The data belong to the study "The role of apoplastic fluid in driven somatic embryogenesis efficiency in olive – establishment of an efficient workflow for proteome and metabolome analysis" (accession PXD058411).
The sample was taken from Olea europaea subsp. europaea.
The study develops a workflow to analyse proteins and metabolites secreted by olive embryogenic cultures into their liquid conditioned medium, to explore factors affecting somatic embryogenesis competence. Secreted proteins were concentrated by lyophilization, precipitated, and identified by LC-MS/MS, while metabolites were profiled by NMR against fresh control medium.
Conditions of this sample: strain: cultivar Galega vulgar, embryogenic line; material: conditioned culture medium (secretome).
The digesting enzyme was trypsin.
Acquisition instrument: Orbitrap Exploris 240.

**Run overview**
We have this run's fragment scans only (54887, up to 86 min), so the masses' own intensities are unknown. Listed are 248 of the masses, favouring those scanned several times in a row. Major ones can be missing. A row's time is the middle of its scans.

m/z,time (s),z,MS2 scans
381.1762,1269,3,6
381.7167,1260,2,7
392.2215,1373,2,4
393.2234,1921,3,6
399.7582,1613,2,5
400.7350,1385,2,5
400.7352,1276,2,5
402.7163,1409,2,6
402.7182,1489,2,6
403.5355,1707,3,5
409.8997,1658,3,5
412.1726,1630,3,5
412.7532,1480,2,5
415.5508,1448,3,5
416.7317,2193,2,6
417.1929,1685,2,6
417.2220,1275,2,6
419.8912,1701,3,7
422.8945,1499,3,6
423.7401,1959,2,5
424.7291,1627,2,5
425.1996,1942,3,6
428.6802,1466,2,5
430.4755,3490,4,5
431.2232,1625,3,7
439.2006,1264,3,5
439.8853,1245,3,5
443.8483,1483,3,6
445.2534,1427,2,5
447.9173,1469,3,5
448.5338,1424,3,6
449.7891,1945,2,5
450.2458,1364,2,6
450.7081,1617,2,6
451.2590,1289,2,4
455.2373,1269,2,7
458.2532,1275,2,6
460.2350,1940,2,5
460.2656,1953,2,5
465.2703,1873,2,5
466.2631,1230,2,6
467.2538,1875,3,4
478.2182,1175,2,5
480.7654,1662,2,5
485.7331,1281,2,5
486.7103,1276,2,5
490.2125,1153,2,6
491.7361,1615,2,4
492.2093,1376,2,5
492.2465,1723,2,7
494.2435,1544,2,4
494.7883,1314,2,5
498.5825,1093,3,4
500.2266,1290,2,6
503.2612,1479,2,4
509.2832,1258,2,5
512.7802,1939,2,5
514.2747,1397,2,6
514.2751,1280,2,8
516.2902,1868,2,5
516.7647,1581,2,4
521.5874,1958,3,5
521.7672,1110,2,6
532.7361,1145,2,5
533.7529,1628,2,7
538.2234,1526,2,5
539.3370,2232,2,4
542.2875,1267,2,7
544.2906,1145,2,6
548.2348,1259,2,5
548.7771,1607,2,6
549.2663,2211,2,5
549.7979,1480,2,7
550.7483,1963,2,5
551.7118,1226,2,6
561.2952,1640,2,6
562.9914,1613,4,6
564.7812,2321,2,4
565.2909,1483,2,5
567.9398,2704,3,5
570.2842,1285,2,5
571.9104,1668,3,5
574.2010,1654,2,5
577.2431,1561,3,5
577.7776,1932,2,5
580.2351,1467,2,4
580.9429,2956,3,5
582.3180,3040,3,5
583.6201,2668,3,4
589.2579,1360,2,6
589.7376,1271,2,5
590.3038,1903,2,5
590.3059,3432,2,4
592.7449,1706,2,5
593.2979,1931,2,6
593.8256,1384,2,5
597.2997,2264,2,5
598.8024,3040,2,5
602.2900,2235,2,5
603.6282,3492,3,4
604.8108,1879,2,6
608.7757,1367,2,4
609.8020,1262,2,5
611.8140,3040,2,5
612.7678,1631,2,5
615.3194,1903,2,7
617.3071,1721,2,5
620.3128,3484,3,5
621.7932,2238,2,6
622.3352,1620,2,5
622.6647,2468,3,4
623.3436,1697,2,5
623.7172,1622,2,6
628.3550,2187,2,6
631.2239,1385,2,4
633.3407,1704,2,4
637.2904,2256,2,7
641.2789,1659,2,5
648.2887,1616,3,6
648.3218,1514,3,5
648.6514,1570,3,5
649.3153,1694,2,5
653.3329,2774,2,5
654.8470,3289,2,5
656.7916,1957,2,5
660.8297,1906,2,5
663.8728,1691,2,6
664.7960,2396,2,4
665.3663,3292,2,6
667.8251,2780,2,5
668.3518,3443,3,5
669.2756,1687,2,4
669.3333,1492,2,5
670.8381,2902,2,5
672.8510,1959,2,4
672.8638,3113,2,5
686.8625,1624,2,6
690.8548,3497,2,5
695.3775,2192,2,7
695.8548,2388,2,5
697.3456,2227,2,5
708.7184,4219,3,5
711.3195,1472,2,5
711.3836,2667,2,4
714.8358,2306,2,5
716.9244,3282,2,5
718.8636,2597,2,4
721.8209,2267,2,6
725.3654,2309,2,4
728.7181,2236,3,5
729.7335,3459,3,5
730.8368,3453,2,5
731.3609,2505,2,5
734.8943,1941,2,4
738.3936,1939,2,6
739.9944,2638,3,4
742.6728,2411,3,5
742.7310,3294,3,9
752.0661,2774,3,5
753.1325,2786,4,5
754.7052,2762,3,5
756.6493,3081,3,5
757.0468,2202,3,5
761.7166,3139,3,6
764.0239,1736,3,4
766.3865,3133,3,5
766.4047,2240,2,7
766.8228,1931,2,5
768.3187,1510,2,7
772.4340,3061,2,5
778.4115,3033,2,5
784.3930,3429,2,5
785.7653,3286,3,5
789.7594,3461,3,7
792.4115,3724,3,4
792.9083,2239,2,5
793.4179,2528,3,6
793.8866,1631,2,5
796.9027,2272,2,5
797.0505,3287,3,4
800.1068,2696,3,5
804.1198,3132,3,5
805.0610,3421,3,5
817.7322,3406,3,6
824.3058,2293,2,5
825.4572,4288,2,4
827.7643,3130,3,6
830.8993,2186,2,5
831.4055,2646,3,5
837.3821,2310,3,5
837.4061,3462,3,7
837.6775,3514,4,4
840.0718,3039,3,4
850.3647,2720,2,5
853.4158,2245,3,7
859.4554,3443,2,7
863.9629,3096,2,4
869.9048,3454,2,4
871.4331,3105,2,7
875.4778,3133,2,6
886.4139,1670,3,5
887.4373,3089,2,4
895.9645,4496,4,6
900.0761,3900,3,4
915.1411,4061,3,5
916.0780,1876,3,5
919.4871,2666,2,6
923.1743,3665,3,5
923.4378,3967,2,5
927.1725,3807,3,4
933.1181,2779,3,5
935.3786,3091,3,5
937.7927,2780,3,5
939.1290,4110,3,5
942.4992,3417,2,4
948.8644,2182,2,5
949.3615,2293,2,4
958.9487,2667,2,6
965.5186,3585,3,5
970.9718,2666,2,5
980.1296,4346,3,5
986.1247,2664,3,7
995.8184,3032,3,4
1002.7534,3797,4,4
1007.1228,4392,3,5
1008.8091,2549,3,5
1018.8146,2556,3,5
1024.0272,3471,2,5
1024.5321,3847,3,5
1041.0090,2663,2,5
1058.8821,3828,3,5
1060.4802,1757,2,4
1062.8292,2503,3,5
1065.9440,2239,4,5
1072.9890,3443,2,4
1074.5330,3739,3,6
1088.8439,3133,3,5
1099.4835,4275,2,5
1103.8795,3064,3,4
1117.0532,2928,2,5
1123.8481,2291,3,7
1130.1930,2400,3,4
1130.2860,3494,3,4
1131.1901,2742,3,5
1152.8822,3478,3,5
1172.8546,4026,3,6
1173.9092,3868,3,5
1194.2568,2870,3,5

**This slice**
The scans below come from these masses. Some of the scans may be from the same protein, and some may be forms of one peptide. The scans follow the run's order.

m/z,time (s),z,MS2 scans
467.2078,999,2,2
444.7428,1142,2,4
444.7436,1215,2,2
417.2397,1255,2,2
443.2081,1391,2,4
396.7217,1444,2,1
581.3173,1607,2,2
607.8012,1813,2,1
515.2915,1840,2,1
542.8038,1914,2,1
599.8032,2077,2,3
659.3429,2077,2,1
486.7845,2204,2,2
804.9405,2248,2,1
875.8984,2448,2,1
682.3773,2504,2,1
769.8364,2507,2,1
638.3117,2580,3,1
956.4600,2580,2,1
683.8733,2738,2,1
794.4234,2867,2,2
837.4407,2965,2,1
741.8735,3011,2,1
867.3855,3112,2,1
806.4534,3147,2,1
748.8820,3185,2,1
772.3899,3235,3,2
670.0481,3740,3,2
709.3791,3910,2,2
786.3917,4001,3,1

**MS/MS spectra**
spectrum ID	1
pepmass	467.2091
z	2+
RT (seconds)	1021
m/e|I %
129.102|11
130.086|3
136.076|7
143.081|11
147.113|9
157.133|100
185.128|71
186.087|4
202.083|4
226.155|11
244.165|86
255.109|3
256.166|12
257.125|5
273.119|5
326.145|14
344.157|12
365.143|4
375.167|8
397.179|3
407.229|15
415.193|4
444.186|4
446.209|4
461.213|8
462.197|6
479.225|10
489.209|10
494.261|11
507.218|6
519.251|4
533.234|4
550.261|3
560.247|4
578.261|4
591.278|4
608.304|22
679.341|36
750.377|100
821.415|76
Putative IDs: no confident match

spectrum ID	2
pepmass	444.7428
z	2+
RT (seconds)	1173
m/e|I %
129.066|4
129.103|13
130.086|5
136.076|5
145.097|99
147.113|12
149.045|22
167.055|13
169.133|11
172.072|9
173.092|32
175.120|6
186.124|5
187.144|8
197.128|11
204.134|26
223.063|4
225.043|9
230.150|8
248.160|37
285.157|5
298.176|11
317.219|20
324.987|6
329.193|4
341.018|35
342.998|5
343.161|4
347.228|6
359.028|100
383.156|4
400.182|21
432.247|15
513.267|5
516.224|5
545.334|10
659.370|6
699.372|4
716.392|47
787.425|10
Putative IDs:
#1 TAGNIDIGK - confident, 99%
Protein: non-specific serine/threonine protein kinase (OLEA9_A007915, A0A8S0V4D3)
Peak assignments: a2 = 145.10 | y7 = 716.39 | b2 = 173.09 | y2 = 204.13 | internal-GNID = 400.18 | y3 = 317.22 | y4 = 432.25 | y1-H2O = 129.10 | y1 = 147.11 | y8 = 787.43 | y5 = 545.33 | internal-GN = 172.07 | y6 = 659.37 | y2-H2O = 186.12 | y1-NH3 = 130.09 | internal-GNI = 285.16 | y7-NH3 = 699.37 | internal-NID = 343.16 | internal-AG = 129.07

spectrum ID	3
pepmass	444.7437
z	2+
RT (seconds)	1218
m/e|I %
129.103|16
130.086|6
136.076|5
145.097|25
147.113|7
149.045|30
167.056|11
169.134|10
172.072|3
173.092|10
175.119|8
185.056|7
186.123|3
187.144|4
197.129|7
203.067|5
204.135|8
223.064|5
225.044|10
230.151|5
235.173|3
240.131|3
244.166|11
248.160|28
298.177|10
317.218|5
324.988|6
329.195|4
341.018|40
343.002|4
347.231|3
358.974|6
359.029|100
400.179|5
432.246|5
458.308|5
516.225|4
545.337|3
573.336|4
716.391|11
The same precursor as scan 2. Recurring here: scan 2's b2, y1, y2, y3, y4 and y7.
Putative IDs:
#1 TAGNIDIGK - confident, 99%
Protein: non-specific serine/threonine protein kinase (OLEA9_A007915, A0A8S0V4D3)
Peak assignments: a2 = 145.10 | y1-H2O = 129.10 | y7 = 716.39 | b2 = 173.09 | y2 = 204.14 | y1 = 147.11 | y1-NH3 = 130.09 | y4 = 432.25 | y3 = 317.22 | y2-H2O = 186.12

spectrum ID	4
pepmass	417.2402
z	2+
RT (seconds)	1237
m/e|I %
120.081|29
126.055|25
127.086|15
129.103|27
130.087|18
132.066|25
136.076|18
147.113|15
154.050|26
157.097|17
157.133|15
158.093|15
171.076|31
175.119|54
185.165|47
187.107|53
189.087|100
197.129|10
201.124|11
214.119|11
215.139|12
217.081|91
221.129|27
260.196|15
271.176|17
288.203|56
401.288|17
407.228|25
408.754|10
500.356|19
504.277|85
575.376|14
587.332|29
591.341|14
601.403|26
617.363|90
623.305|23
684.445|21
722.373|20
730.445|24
Putative IDs: none found

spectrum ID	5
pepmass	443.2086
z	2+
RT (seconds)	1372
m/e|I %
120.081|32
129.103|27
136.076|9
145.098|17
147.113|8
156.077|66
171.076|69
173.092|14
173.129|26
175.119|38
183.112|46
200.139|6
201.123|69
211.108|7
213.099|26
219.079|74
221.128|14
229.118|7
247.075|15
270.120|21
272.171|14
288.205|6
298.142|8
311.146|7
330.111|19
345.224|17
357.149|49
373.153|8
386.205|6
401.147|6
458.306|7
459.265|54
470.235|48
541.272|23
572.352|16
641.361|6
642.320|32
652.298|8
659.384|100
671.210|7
Putative IDs: unidentified

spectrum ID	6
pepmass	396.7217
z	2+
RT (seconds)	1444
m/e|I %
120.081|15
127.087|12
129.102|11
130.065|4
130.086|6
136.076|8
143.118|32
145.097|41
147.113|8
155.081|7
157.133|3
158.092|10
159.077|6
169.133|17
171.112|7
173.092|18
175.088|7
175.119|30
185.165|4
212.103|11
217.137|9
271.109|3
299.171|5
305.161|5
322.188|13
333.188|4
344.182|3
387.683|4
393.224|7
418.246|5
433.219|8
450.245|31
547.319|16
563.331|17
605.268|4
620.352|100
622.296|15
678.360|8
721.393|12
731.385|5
Putative IDs:
#1 ATGLQFR - confident, 99%
Protein: Pectin acetylesterase (OLEA9_A082062, A0A8S0SN86)
Peak assignments: y5 = 620.35 | a2 = 145.10 | internal-GL-CO = 143.12 | y3 = 450.25 | y1 = 175.12 | b2 = 173.09 | y4 = 563.33 | immonium F = 120.08 | y2 = 322.19 | y6 = 721.39 | b3-H2O = 212.10 | y1-NH3 = 158.09 | y3-NH3 = 433.22 | b2-H2O = 155.08 | internal-GL = 171.11 | internal-TG = 159.08 | y2-NH3 = 305.16 | internal-GLQ = 299.17

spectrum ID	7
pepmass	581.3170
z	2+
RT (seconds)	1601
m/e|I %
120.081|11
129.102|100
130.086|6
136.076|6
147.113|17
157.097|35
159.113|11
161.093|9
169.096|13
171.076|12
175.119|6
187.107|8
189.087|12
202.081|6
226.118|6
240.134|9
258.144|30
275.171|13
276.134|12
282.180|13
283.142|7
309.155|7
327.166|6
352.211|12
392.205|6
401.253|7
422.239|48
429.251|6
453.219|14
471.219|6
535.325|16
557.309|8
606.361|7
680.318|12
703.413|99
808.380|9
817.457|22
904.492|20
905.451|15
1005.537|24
Putative IDs:
#1 GVTSNPAIFQK - confident, 99%
Protein: Transaldolase (OLEA9_A087160, A0A8S0RF58)
Peak assignments: a2 = 129.10 | y6 = 703.41 | y3 = 422.24 | b2 = 157.10 | b3 = 258.14 | y9 = 1005.54 | y7 = 817.46 | y8 = 904.49 | y1 = 147.11 | y4 = 535.33 | internal-PA = 169.10 | y2 = 275.17 | internal-PAI = 282.18 | internal-TS-H2O = 171.08 | y6²⁺ = 352.21 | internal-TS = 189.09 | internal-FQ = 276.13 | immonium F = 120.08 | internal-TS-CO = 161.09 | b3-H2O = 240.13 | internal-PAIFQ = 557.31 | y5 = 606.36 | internal-NPA = 283.14 | y1-NH3 = 130.09 | b4-H2O = 327.17 | internal-PAIF = 429.25 | internal-SN = 202.08

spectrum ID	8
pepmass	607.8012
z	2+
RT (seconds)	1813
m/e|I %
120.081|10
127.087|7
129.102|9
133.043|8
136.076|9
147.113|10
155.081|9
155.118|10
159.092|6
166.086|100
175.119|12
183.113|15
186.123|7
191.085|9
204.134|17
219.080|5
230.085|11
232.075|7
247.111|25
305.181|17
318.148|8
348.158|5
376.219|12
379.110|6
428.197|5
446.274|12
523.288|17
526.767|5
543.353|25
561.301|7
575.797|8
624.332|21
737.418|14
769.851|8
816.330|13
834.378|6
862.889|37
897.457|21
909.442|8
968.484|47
Putative IDs:
#1 VM(+15.99)AC(+57.02)LTFATGK - confident, 99%
Protein: Non-specific lipid transfer GPI-anchored 1 (OLEA9_A102039, A0A8S0SEN6)
Peak assignments: y9 = 968.48 | b2 = 247.11 | y8 = 897.46 | y6 = 624.33 | y3 = 305.18 | y5 = 523.29 | y2 = 204.13 | b2-CH4SO = 183.11 | y7 = 737.42 | y4 = 376.22 | y1 = 147.11 | immonium F = 120.08 | y1-H2O = 129.10 | parent-CH4SO²⁺ = 575.80 | immonium C(cam) = 133.04 | b3 = 318.15 | y2-H2O = 186.12 | internal-M(+15.99)AC(+57.02) = 379.11

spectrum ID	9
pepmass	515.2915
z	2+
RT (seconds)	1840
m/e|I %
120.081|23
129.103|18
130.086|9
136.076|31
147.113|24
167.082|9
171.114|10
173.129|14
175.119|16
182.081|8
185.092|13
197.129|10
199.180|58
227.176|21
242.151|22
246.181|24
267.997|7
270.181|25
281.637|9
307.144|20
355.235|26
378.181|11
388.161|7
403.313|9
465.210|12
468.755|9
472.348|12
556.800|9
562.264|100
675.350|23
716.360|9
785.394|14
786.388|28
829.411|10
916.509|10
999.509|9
Putative IDs:
#1 LLQLPSAC(+57.02)K - confident, 99%
Protein: Non-specific lipid transfer GPI-anchored 1 (OLEA9_A102039, A0A8S0SEN6)
Peak assignments: y5 = 562.26 | a2 = 199.18 | y7-NH3 = 786.39 | b3 = 355.24 | y1 = 147.11 | y6 = 675.35 | internal-LQ = 242.15 | b2 = 227.18 | y2 = 307.14 | y1-H2O = 129.10 | y7-H2O = 785.39 | internal-PS = 185.09 | y4 = 465.21 | y3 = 378.18 | internal-PS-H2O = 167.08 | y5²⁺ = 281.64 | y1-NH3 = 130.09

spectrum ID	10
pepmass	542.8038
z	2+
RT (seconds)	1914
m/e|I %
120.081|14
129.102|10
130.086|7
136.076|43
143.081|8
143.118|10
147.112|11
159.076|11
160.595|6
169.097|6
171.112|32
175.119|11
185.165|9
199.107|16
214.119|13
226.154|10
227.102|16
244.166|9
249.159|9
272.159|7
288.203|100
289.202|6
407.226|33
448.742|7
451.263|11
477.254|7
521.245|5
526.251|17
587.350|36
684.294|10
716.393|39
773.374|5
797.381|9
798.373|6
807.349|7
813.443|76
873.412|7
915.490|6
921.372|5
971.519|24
Putative IDs:
#1 IGTPEALDIR - confident, 99%
Protein: Transaldolase (OLEA9_A087160, A0A8S0RF58)
Peak assignments: y2 = 288.20 | y7 = 813.44 | y6 = 716.39 | y5 = 587.35 | y7²⁺ = 407.23 | b2 = 171.11 | y9 = 971.52 | internal-PEALD = 526.25 | internal-PE = 227.10 | internal-TP = 199.11 | internal-GT = 159.08 | y1 = 175.12 | a2 = 143.12 | a3 = 244.17 | y9-H2O²⁺ = 477.25 | y8-H2O²⁺ = 448.74 | b3 = 272.16

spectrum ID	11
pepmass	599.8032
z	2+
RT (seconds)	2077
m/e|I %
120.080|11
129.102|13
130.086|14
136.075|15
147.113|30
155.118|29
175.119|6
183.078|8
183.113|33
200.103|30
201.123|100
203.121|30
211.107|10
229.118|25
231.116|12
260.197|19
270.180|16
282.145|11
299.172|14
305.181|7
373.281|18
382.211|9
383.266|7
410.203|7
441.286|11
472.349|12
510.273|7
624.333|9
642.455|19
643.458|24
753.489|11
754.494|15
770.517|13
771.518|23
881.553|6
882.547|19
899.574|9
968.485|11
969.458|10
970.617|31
Relative to scan 8, this peptide measures about 16.00 Da lighter. The peaks in common include scan 8's y1, y3, y6 and y9. Moved by the same mass: that scan's b2 to 231.12.
Putative IDs:
#1 VMAC(+57.02)LTFATGK - probable, 90%
Protein: Non-specific lipid transfer GPI-anchored 1 (OLEA9_A102039, A0A8S0SEN6)
Peak assignments: a2 = 203.12 | y1 = 147.11 | y1-NH3 = 130.09 | y1-H2O = 129.10 | b2 = 231.12 | immonium F = 120.08 | y9 = 968.49 | y6 = 624.33 | y3 = 305.18

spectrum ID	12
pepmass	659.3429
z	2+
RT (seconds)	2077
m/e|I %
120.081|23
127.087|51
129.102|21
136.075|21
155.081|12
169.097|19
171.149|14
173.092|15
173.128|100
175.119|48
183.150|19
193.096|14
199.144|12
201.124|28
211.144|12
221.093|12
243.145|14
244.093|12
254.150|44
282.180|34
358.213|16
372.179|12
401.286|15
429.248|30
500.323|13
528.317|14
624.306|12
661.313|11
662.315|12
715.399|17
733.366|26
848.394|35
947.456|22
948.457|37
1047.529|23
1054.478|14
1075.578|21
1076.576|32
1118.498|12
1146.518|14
Putative IDs:
#1 ATVVVDGVSEWR - probable, 90%
Protein: Uncharacterized protein (OLEA9_A041110, A0A8S0VJD9)
Peak assignments: y1 = 175.12 | b3-H2O = 254.15 | y7 = 848.39 | y6 = 733.37 | y8 = 947.46 | b2 = 173.09 | b2-H2O = 155.08

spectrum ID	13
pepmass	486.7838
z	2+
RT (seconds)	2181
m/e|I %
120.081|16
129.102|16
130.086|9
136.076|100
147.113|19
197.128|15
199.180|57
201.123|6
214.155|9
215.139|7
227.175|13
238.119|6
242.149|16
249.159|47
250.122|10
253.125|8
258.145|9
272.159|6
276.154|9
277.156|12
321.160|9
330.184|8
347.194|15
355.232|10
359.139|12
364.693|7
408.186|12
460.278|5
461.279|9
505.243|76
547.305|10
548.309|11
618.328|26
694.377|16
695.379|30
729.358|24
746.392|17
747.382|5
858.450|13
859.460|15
Relative to scan 9, this peptide measures about 57.02 Da lighter. Recurring here: that scan's b2, b3 and y1. Shifted by that mass, divided by the ion's charge: that scan's y2 to 250.12, y3 to 321.16, y4 to 408.19, y5 to 505.24, y5²⁺ to 253.13.
Putative IDs:
#1 LLQLPSACK - confident, 99%
Protein: Non-specific lipid transfer GPI-anchored 1 (OLEA9_A102039, A0A8S0SEN6)
Peak assignments: y5 = 505.24 | a2 = 199.18 | y6 = 618.33 | y7-NH3 = 729.36 | y1 = 147.11 | y7 = 746.39 | internal-LQ = 242.15 | y1-H2O = 129.10 | y8 = 859.46 | b2 = 227.18 | y4 = 408.19 | internal-PSAC = 359.14 | b3 = 355.23 | y2 = 250.12 | internal-LQ-CO = 214.16 | y1-NH3 = 130.09 | y3 = 321.16 | y5²⁺ = 253.13 | y7-H2O²⁺ = 364.69

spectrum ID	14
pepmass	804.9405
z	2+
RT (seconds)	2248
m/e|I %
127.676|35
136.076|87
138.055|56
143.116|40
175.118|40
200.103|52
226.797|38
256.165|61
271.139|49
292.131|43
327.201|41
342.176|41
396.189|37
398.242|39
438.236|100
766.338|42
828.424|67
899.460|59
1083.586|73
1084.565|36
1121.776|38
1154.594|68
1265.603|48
Putative IDs:
#1 AAIAQAALAYQVYQK - probable, 90%
Protein: Transaldolase (OLEA9_A087160, A0A8S0RF58)
Peak assignments: y3 = 438.24 | immonium Y = 136.08 | y9 = 1083.59 | y6 = 828.42 | b3 = 256.17 | y7 = 899.46 | internal-AQ = 200.10 | internal-AQA = 271.14 | internal-YQ = 292.13 | internal-AQAA = 342.18 | b4 = 327.20

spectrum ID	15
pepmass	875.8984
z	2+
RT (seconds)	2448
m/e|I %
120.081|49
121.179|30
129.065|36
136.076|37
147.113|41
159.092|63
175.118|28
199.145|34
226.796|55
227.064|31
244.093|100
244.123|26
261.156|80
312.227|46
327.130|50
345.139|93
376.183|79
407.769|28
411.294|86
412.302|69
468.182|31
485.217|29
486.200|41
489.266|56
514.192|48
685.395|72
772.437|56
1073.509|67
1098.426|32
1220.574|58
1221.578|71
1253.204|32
Putative IDs:
#1 QDTWFADDSPVIDNK - confident, 99%
Protein: Pectin acetylesterase (OLEA9_A082062, A0A8S0SN86)
Peak assignments: b2 = 244.09 | b3 = 345.14 | y2 = 261.16 | y3 = 376.18 | y6 = 685.40 | y11 M+1 = 1221.58 | y10 = 1073.51 | immonium W = 159.09 | y11 = 1220.57 | y4 = 489.27 | b3-H2O = 327.13 | immonium F = 120.08 | b4-NH3 = 514.19 | y1 = 147.11 | b2-NH3 = 227.06

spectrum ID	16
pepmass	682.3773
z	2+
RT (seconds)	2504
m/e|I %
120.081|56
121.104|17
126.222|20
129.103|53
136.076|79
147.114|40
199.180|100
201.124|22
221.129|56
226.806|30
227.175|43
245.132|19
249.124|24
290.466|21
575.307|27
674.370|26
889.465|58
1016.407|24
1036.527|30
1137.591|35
Putative IDs:
#1 LLTFSQVVEAEK - confident, 98%
Protein: Cysteine ase inhibitor B-like (OLEA9_A008644, A0A8S0TVH0)
Peak assignments: a2 = 199.18 | y8 = 889.47 | immonium F = 120.08 | internal-TF-CO = 221.13 | y1-H2O = 129.10 | b2 = 227.18 | y1 = 147.11 | y10 = 1137.59 | y9 = 1036.53 | y5 = 575.31 | y6 = 674.37 | internal-TF = 249.12

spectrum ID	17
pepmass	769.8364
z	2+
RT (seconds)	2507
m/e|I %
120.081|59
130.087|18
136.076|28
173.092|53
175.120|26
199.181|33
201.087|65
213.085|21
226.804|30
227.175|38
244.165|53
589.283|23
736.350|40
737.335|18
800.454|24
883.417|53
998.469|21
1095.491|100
Putative IDs:
#1 AEENPDFFNWNR - confident, 99%
Protein: Pectin acetylesterase (OLEA9_A082062, A0A8S0SN86)
Peak assignments: y8 = 1095.49 | b2 = 201.09 | immonium F = 120.08 | y6 = 883.42 | a2 = 173.09 | y5 = 736.35 | y1 = 175.12 | y4 = 589.28 | internal-PD = 213.09

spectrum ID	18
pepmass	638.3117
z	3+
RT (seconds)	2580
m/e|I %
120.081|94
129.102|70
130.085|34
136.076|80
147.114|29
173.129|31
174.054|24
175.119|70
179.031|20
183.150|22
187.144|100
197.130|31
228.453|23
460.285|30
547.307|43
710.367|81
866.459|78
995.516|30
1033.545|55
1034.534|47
Putative IDs:
#1 TIDSNVSEAEGVYSALEK via the M+1 peak - probable, 85%
Protein: Transaldolase (OLEA9_A087160, A0A8S0RF58)
Peak assignments: a2 = 187.14 | y6 = 710.37 | immonium Y = 136.08 | y8 = 866.46 | y1-H2O = 129.10 | y5 = 547.31 | y1-NH3 = 130.09 | b2-H2O = 197.13 | y9 = 995.52 | y4 = 460.29 | y1 = 147.11

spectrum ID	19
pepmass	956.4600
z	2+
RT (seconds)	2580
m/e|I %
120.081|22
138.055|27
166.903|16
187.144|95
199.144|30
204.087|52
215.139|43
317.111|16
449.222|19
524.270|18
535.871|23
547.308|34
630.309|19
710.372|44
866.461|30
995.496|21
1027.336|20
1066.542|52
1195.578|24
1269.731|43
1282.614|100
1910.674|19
Putative IDs:
#1 TIDSNVSEAEGVYSALEK - probable, 90%
Protein: Transaldolase (OLEA9_A087160, A0A8S0RF58)
Peak assignments: y12 = 1282.61 | a2 = 187.14 | y10 = 1066.54 | y6 = 710.37 | b2 = 215.14 | y5 = 547.31 | y8 = 866.46 | y11 = 1195.58 | y9 = 995.50 | b6 = 630.31 | internal-DSN = 317.11

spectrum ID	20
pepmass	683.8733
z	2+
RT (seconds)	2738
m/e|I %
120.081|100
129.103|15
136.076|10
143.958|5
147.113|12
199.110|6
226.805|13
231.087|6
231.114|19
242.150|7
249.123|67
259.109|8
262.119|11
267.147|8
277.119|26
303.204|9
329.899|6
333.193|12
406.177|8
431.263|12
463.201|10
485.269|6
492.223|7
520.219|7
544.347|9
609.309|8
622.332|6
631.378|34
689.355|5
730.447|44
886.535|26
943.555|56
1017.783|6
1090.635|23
Putative IDs:
#1 EFFGGVVSLQGVK - confident, 99%
Protein: a variant or close relative of Pectin acetylesterase (OLEA9_A082062, A0A8S0SN86)
Peak assignments: immonium F = 120.08 | a2 = 249.12 | y10 = 943.56 | y7 = 730.45 | y6 = 631.38 | y9 = 886.54 | b2 = 277.12 | y11 = 1090.64 | y1-H2O = 129.10 | y1 = 147.11 | y4 = 431.26 | internal-FGG = 262.12 | b4-H2O = 463.20 | y3 = 303.20 | y5 = 544.35 | b2-H2O = 259.11 | b3-H2O = 406.18 | b5-H2O = 520.22 | internal-LQ = 242.15

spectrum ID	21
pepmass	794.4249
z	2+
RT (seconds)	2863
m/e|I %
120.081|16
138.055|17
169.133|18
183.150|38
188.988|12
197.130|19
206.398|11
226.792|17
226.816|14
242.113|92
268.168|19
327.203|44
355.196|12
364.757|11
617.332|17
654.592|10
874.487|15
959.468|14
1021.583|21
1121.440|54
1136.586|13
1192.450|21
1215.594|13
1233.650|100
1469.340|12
Putative IDs:
#1 SGPLPDFSGLTQLQK - probable, 90%
Protein: non-specific serine/threonine protein kinase (OLEA9_A007915, A0A8S0V4D3)
Peak assignments: y11 = 1233.65 | b3 = 242.11 | a4 = 327.20 | y9 = 1021.58 | y11²⁺ = 617.33 | immonium F = 120.08 | y8 = 874.49 | y10 = 1136.59 | b4 = 355.20

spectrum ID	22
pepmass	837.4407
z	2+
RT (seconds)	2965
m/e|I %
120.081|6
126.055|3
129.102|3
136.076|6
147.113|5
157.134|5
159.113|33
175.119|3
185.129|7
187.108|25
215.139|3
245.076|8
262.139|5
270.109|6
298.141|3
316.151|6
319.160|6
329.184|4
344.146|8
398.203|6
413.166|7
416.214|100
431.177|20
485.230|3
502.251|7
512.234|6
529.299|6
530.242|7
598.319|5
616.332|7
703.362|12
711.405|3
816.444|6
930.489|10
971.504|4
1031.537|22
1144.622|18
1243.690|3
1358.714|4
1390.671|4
Putative IDs:
#1 EVSDVPTVNSKTIER - probable, 85%
Protein: Mitochondrial import inner membrane translocase subunit TIM50 (OLEA9_A010635, A0A8S0R9K5)
Peak assignments: b4 = 431.18 | y10 = 1144.62 | b4-H2O = 413.17 | a5 = 502.25 | b5 = 530.24 | b3 = 316.15 | b5-H2O = 512.23 | y12 = 1358.71 | y11 = 1243.69 | b3-H2O = 298.14 | y1 = 175.12

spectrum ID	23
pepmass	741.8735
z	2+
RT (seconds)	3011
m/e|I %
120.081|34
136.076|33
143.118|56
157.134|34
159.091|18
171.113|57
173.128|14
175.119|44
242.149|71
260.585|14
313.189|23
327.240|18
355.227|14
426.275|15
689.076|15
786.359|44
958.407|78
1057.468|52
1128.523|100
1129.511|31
Putative IDs:
#1 AVAIAVGDWYFDR - confident, 99%
Protein: a variant or close relative of Pectin acetylesterase (OLEA9_A082062, A0A8S0SN86)
Peak assignments: y9 = 1128.52 | y7 = 958.41 | b3 = 242.15 | b2 = 171.11 | a2 = 143.12 | y8 = 1057.47 | y5 = 786.36 | y1 = 175.12 | immonium F = 120.08 | immonium Y = 136.08 | immonium W = 159.09 | a4 = 327.24 | b5 = 426.28 | b4 = 355.23

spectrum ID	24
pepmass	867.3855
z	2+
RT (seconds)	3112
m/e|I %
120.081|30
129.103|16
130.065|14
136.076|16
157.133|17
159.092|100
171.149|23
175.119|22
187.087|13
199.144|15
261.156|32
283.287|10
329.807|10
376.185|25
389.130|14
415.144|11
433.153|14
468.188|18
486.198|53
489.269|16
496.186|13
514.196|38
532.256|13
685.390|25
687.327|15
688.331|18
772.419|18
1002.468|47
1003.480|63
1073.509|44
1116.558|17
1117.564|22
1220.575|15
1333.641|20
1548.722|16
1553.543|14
Compared with scan 15, the neutral mass is about 17.03 Da lighter. The peaks in common include scan 15's y2, y3, y4, y6, y10 and y11.
Putative IDs:
#1 (-17.03)-QDTWFADDSPVIDNK - confident, 99%
Protein: Pectin acetylesterase (OLEA9_A082062, A0A8S0SN86)
Peak assignments: immonium W = 159.09 | a4 = 486.20 | y9 = 1002.47 | y10 = 1073.51 | b4 = 514.20 | y2 = 261.16 | immonium F = 120.08 | y3 = 376.19 | y6 = 685.39 | y7 = 772.42 | y1-H2O = 129.10 | y4 = 489.27 | y11 = 1220.58 | internal-ADDS = 389.13 | b4-H2O = 496.19 | internal-DDSP = 415.14

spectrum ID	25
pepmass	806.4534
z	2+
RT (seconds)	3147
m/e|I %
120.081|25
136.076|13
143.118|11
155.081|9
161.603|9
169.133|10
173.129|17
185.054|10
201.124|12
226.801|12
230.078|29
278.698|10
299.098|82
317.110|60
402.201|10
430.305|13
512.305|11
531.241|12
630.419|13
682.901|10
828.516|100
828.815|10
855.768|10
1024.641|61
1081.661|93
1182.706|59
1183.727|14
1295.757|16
Putative IDs:
#1 DNSLTGPVPTSLLGLK - confident, 99%
Protein: non-specific serine/threonine protein kinase (OLEA9_A007915, A0A8S0V4D3)
Peak assignments: y8 = 828.52 | y11 = 1081.66 | b3-H2O = 299.10 | y10 = 1024.64 | b3 = 317.11 | y12 = 1182.71 | b2 = 230.08 | internal-SL-CO = 173.13 | y6 = 630.42 | y4 = 430.31 | internal-SL = 201.12 | b5 = 531.24 | internal-PTSLL = 512.31 | internal-GP = 155.08

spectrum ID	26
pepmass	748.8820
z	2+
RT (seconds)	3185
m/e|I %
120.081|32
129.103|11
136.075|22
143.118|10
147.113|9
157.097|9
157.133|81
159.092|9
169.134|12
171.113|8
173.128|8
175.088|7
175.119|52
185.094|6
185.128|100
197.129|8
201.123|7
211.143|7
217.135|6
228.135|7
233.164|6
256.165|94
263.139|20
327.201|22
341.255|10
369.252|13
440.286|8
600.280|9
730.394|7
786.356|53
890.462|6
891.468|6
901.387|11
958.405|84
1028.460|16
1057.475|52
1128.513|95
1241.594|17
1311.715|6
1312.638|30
Putative IDs:
#1 AIAIAVGDWYFDR - confident, 99%
Protein: Pectin acetylesterase (OLEA9_A082062, A0A8S0SN86)
Peak assignments: b2 = 185.13 | y9 = 1128.51 | b3 = 256.17 | y7 = 958.41 | a2 = 157.13 | y5 = 786.36 | y8 = 1057.48 | y1 = 175.12 | immonium F = 120.08 | y11 = 1312.64 | immonium Y = 136.08 | y10 = 1241.59 | b4 = 369.25 | internal-VG-CO = 129.10 | y6 = 901.39 | a4 = 341.26 | internal-AV-CO = 143.12 | internal-VG = 157.10 | immonium W = 159.09 | y4 = 600.28 | b5 = 440.29 | internal-AV = 171.11 | internal-AVG = 228.14

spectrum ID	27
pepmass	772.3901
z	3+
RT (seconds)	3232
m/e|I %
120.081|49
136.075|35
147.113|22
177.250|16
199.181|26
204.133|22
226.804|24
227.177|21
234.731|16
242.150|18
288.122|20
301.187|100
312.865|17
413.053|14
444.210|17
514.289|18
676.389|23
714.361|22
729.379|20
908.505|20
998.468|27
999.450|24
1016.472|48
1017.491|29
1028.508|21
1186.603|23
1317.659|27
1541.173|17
Putative IDs:
#1 QLLGETMNEIASEAVNSNLPGK - probable, 90%
Protein: Cysteine-rich receptor kinase 10 (OLEA9_A064298, A0A8S0PQX3)
Peak assignments: y3 = 301.19 | b9 = 1016.47 | b9-H2O = 998.47 | internal-LL-CO = 199.18 | b9-NH3 = 999.45 | y12 = 1186.60 | y2 = 204.13 | y1 = 147.11 | y20-H2O²⁺ = 1028.51 | internal-LL = 227.18 | b2 = 242.15

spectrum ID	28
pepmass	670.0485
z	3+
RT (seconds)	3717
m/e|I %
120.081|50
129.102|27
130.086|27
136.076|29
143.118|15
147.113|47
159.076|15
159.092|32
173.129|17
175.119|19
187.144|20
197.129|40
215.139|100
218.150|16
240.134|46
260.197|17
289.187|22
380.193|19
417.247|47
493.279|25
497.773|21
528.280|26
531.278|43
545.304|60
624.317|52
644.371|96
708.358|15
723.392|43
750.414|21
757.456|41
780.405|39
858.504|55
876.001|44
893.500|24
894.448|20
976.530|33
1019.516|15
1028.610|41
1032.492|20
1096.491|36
Putative IDs:
#1 ASVPPNALMVGLTLVQGAAAK - confident, 99%
Protein: Pectin acetylesterase (OLEA9_A082062, A0A8S0SN86)
Peak assignments: internal-LT = 215.14 | y7 = 644.37 | y6 = 545.30 | y9 = 858.50 | internal-PPNALM = 624.32 | y5 = 417.25 | y1 = 147.11 | b3-H2O = 240.13 | y18²⁺ = 876.00 | y8 = 757.46 | y11 = 1028.61 | internal-VP = 197.13 | y1-NH3 = 130.09 | y1-H2O = 129.10 | y6-NH3 = 528.28 | internal-PPNAL = 493.28 | y3 = 289.19 | b8 = 750.41 | internal-LT-CO = 187.14 | internal-PPNA = 380.19 | y2 = 218.15 | b2 = 159.08

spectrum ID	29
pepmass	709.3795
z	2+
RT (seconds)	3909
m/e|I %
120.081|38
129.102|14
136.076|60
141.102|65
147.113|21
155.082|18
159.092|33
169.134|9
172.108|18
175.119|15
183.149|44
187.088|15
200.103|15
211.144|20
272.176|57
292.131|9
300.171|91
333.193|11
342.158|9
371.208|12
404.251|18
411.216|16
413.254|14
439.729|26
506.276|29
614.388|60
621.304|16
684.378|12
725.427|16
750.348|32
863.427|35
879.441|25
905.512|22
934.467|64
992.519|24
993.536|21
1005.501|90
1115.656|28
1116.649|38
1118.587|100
Putative IDs:
#1 IWLAAIEDLMSR - confident, 99%
Protein: a variant or close relative of Pectin acetylesterase (OLEA9_A082062, A0A8S0SN86)
Peak assignments: y10 = 1118.59 | b2 = 300.17 | y9 = 1005.50 | y8 = 934.47 | a2 = 272.18 | y7 = 863.43 | immonium W = 159.09 | y6 = 750.35 | y4 = 506.28 | y5 = 621.30 | y1 = 175.12 | b3 = 413.25 | internal-WLA = 371.21

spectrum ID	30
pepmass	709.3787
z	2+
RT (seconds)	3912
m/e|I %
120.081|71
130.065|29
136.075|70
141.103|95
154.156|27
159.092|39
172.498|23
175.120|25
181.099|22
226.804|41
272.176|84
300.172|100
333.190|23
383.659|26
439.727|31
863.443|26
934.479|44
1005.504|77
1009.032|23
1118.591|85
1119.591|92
The same precursor as scan 29 and at about the same time. The peaks in common include that scan's b2, y1, y8, y9 and y10.
Putative IDs:
#1 IWLAAIEDLMSR - probable, 90%
Protein: a variant or close relative of Pectin acetylesterase (OLEA9_A082062, A0A8S0SN86)
Peak assignments: b2 = 300.17 | y10 M+1 = 1119.59 | y10 = 1118.59 | a2 = 272.18 | y9 = 1005.50 | y8 = 934.48 | immonium W = 159.09 | y1 = 175.12

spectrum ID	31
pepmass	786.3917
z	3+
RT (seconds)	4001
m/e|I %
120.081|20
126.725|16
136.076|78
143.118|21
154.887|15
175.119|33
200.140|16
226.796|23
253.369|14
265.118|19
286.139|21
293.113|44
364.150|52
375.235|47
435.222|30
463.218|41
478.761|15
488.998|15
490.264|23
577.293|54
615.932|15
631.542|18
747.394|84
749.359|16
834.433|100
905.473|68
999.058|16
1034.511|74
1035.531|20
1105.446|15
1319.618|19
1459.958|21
Putative IDs:
#1 YEAVIDAYLDGLEASGLSDLSR - confident, 99%
Protein: Transaldolase (OLEA9_A087160, A0A8S0RF58)
Peak assignments: y8 = 834.43 | y7 = 747.39 | immonium Y = 136.08 | y10 = 1034.51 | y9 = 905.47 | y5 = 577.29 | b3 = 364.15 | y3 = 375.24 | b2 = 293.11 | b4 = 463.22 | y1 = 175.12 | a4 = 435.22 | y4 = 490.26 | internal-LDG = 286.14 | a2 = 265.12

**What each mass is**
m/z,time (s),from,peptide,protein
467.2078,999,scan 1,no label,-
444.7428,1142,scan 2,TAGNIDIGK,non-specific serine/threonine protein kinase (A0A8S0V4D3)
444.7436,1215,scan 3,TAGNIDIGK,non-specific serine/threonine protein kinase (A0A8S0V4D3)
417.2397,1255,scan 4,no label,-
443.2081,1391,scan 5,no label,-
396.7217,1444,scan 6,ATGLQFR,Pectin acetylesterase (A0A8S0SN86)
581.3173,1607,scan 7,GVTSNPAIFQK,Transaldolase (A0A8S0RF58)
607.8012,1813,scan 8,VM(+15.99)AC(+57.02)LTFATGK,Non-specific lipid transfer GPI-anchored 1 (A0A8S0SEN6)
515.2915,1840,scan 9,LLQLPSAC(+57.02)K,Non-specific lipid transfer GPI-anchored 1 (A0A8S0SEN6)
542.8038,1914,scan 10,IGTPEALDIR,Transaldolase (A0A8S0RF58)
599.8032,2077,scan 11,VMAC(+57.02)LTFATGK,Non-specific lipid transfer GPI-anchored 1 (A0A8S0SEN6)
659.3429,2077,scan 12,ATVVVDGVSEWR,Uncharacterized protein (A0A8S0VJD9)
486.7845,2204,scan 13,LLQLPSACK,Non-specific lipid transfer GPI-anchored 1 (A0A8S0SEN6)
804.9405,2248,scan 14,AAIAQAALAYQVYQK,Transaldolase (A0A8S0RF58)
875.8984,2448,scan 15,QDTWFADDSPVIDNK,Pectin acetylesterase (A0A8S0SN86)
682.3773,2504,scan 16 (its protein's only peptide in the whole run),LLTFSQVVEAEK,Cysteine ase inhibitor B-like (A0A8S0TVH0) (rests on one peptide)
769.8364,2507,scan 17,AEENPDFFNWNR,Pectin acetylesterase (A0A8S0SN86)
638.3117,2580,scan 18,TIDSNVSEAEGVYSALEK via the M+1 peak,Transaldolase (A0A8S0RF58)
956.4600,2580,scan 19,TIDSNVSEAEGVYSALEK,Transaldolase (A0A8S0RF58)
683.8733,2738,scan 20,EFFGGVVSLQGVK,a variant or close relative of Pectin acetylesterase (A0A8S0SN86)
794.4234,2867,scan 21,SGPLPDFSGLTQLQK,non-specific serine/threonine protein kinase (A0A8S0V4D3)
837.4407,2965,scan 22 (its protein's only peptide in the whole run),EVSDVPTVNSKTIER,Mitochondrial import inner membrane translocase subunit TIM50 (A0A8S0R9K5) (rests on one peptide)
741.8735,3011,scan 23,AVAIAVGDWYFDR,a variant or close relative of Pectin acetylesterase (A0A8S0SN86)
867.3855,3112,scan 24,(-17.03)-QDTWFADDSPVIDNK,Pectin acetylesterase (A0A8S0SN86)
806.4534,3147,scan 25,DNSLTGPVPTSLLGLK,non-specific serine/threonine protein kinase (A0A8S0V4D3)
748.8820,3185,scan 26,AIAIAVGDWYFDR,Pectin acetylesterase (A0A8S0SN86)
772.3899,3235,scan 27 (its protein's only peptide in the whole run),QLLGETMNEIASEAVNSNLPGK,Cysteine-rich receptor kinase 10 (A0A8S0PQX3) (rests on one peptide)
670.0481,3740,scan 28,ASVPPNALMVGLTLVQGAAAK,Pectin acetylesterase (A0A8S0SN86)
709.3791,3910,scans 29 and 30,IWLAAIEDLMSR,a variant or close relative of Pectin acetylesterase (A0A8S0SN86)
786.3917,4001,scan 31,YEAVIDAYLDGLEASGLSDLSR,Transaldolase (A0A8S0RF58)

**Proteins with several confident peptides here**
- Scans 2, 3, 21 and 25: 3 peptides of non-specific serine/threonine protein kinase (OLEA9_A007915, A0A8S0V4D3). These scans cover residues 251-265, 270-285 and 442-450 of its 943 residues.
- Scans 6, 15, 17, 20, 23, 24, 26, 28, 29 and 30: 8 peptides of Pectin acetylesterase (OLEA9_A082062, A0A8S0SN86) or of its close relatives.
- Scans 7, 10, 14, 18, 19 and 31: 5 peptides of Transaldolase (OLEA9_A087160, A0A8S0RF58). These scans cover residues 113-123, 244-265, 288-297, 300-314 and 381-398 of its 441 residues.
- Scans 8, 9, 11 and 13: 2 peptides of Non-specific lipid transfer GPI-anchored 1 (OLEA9_A102039, A0A8S0SEN6). These scans cover residues 43-53 and 101-109 of its 185 residues.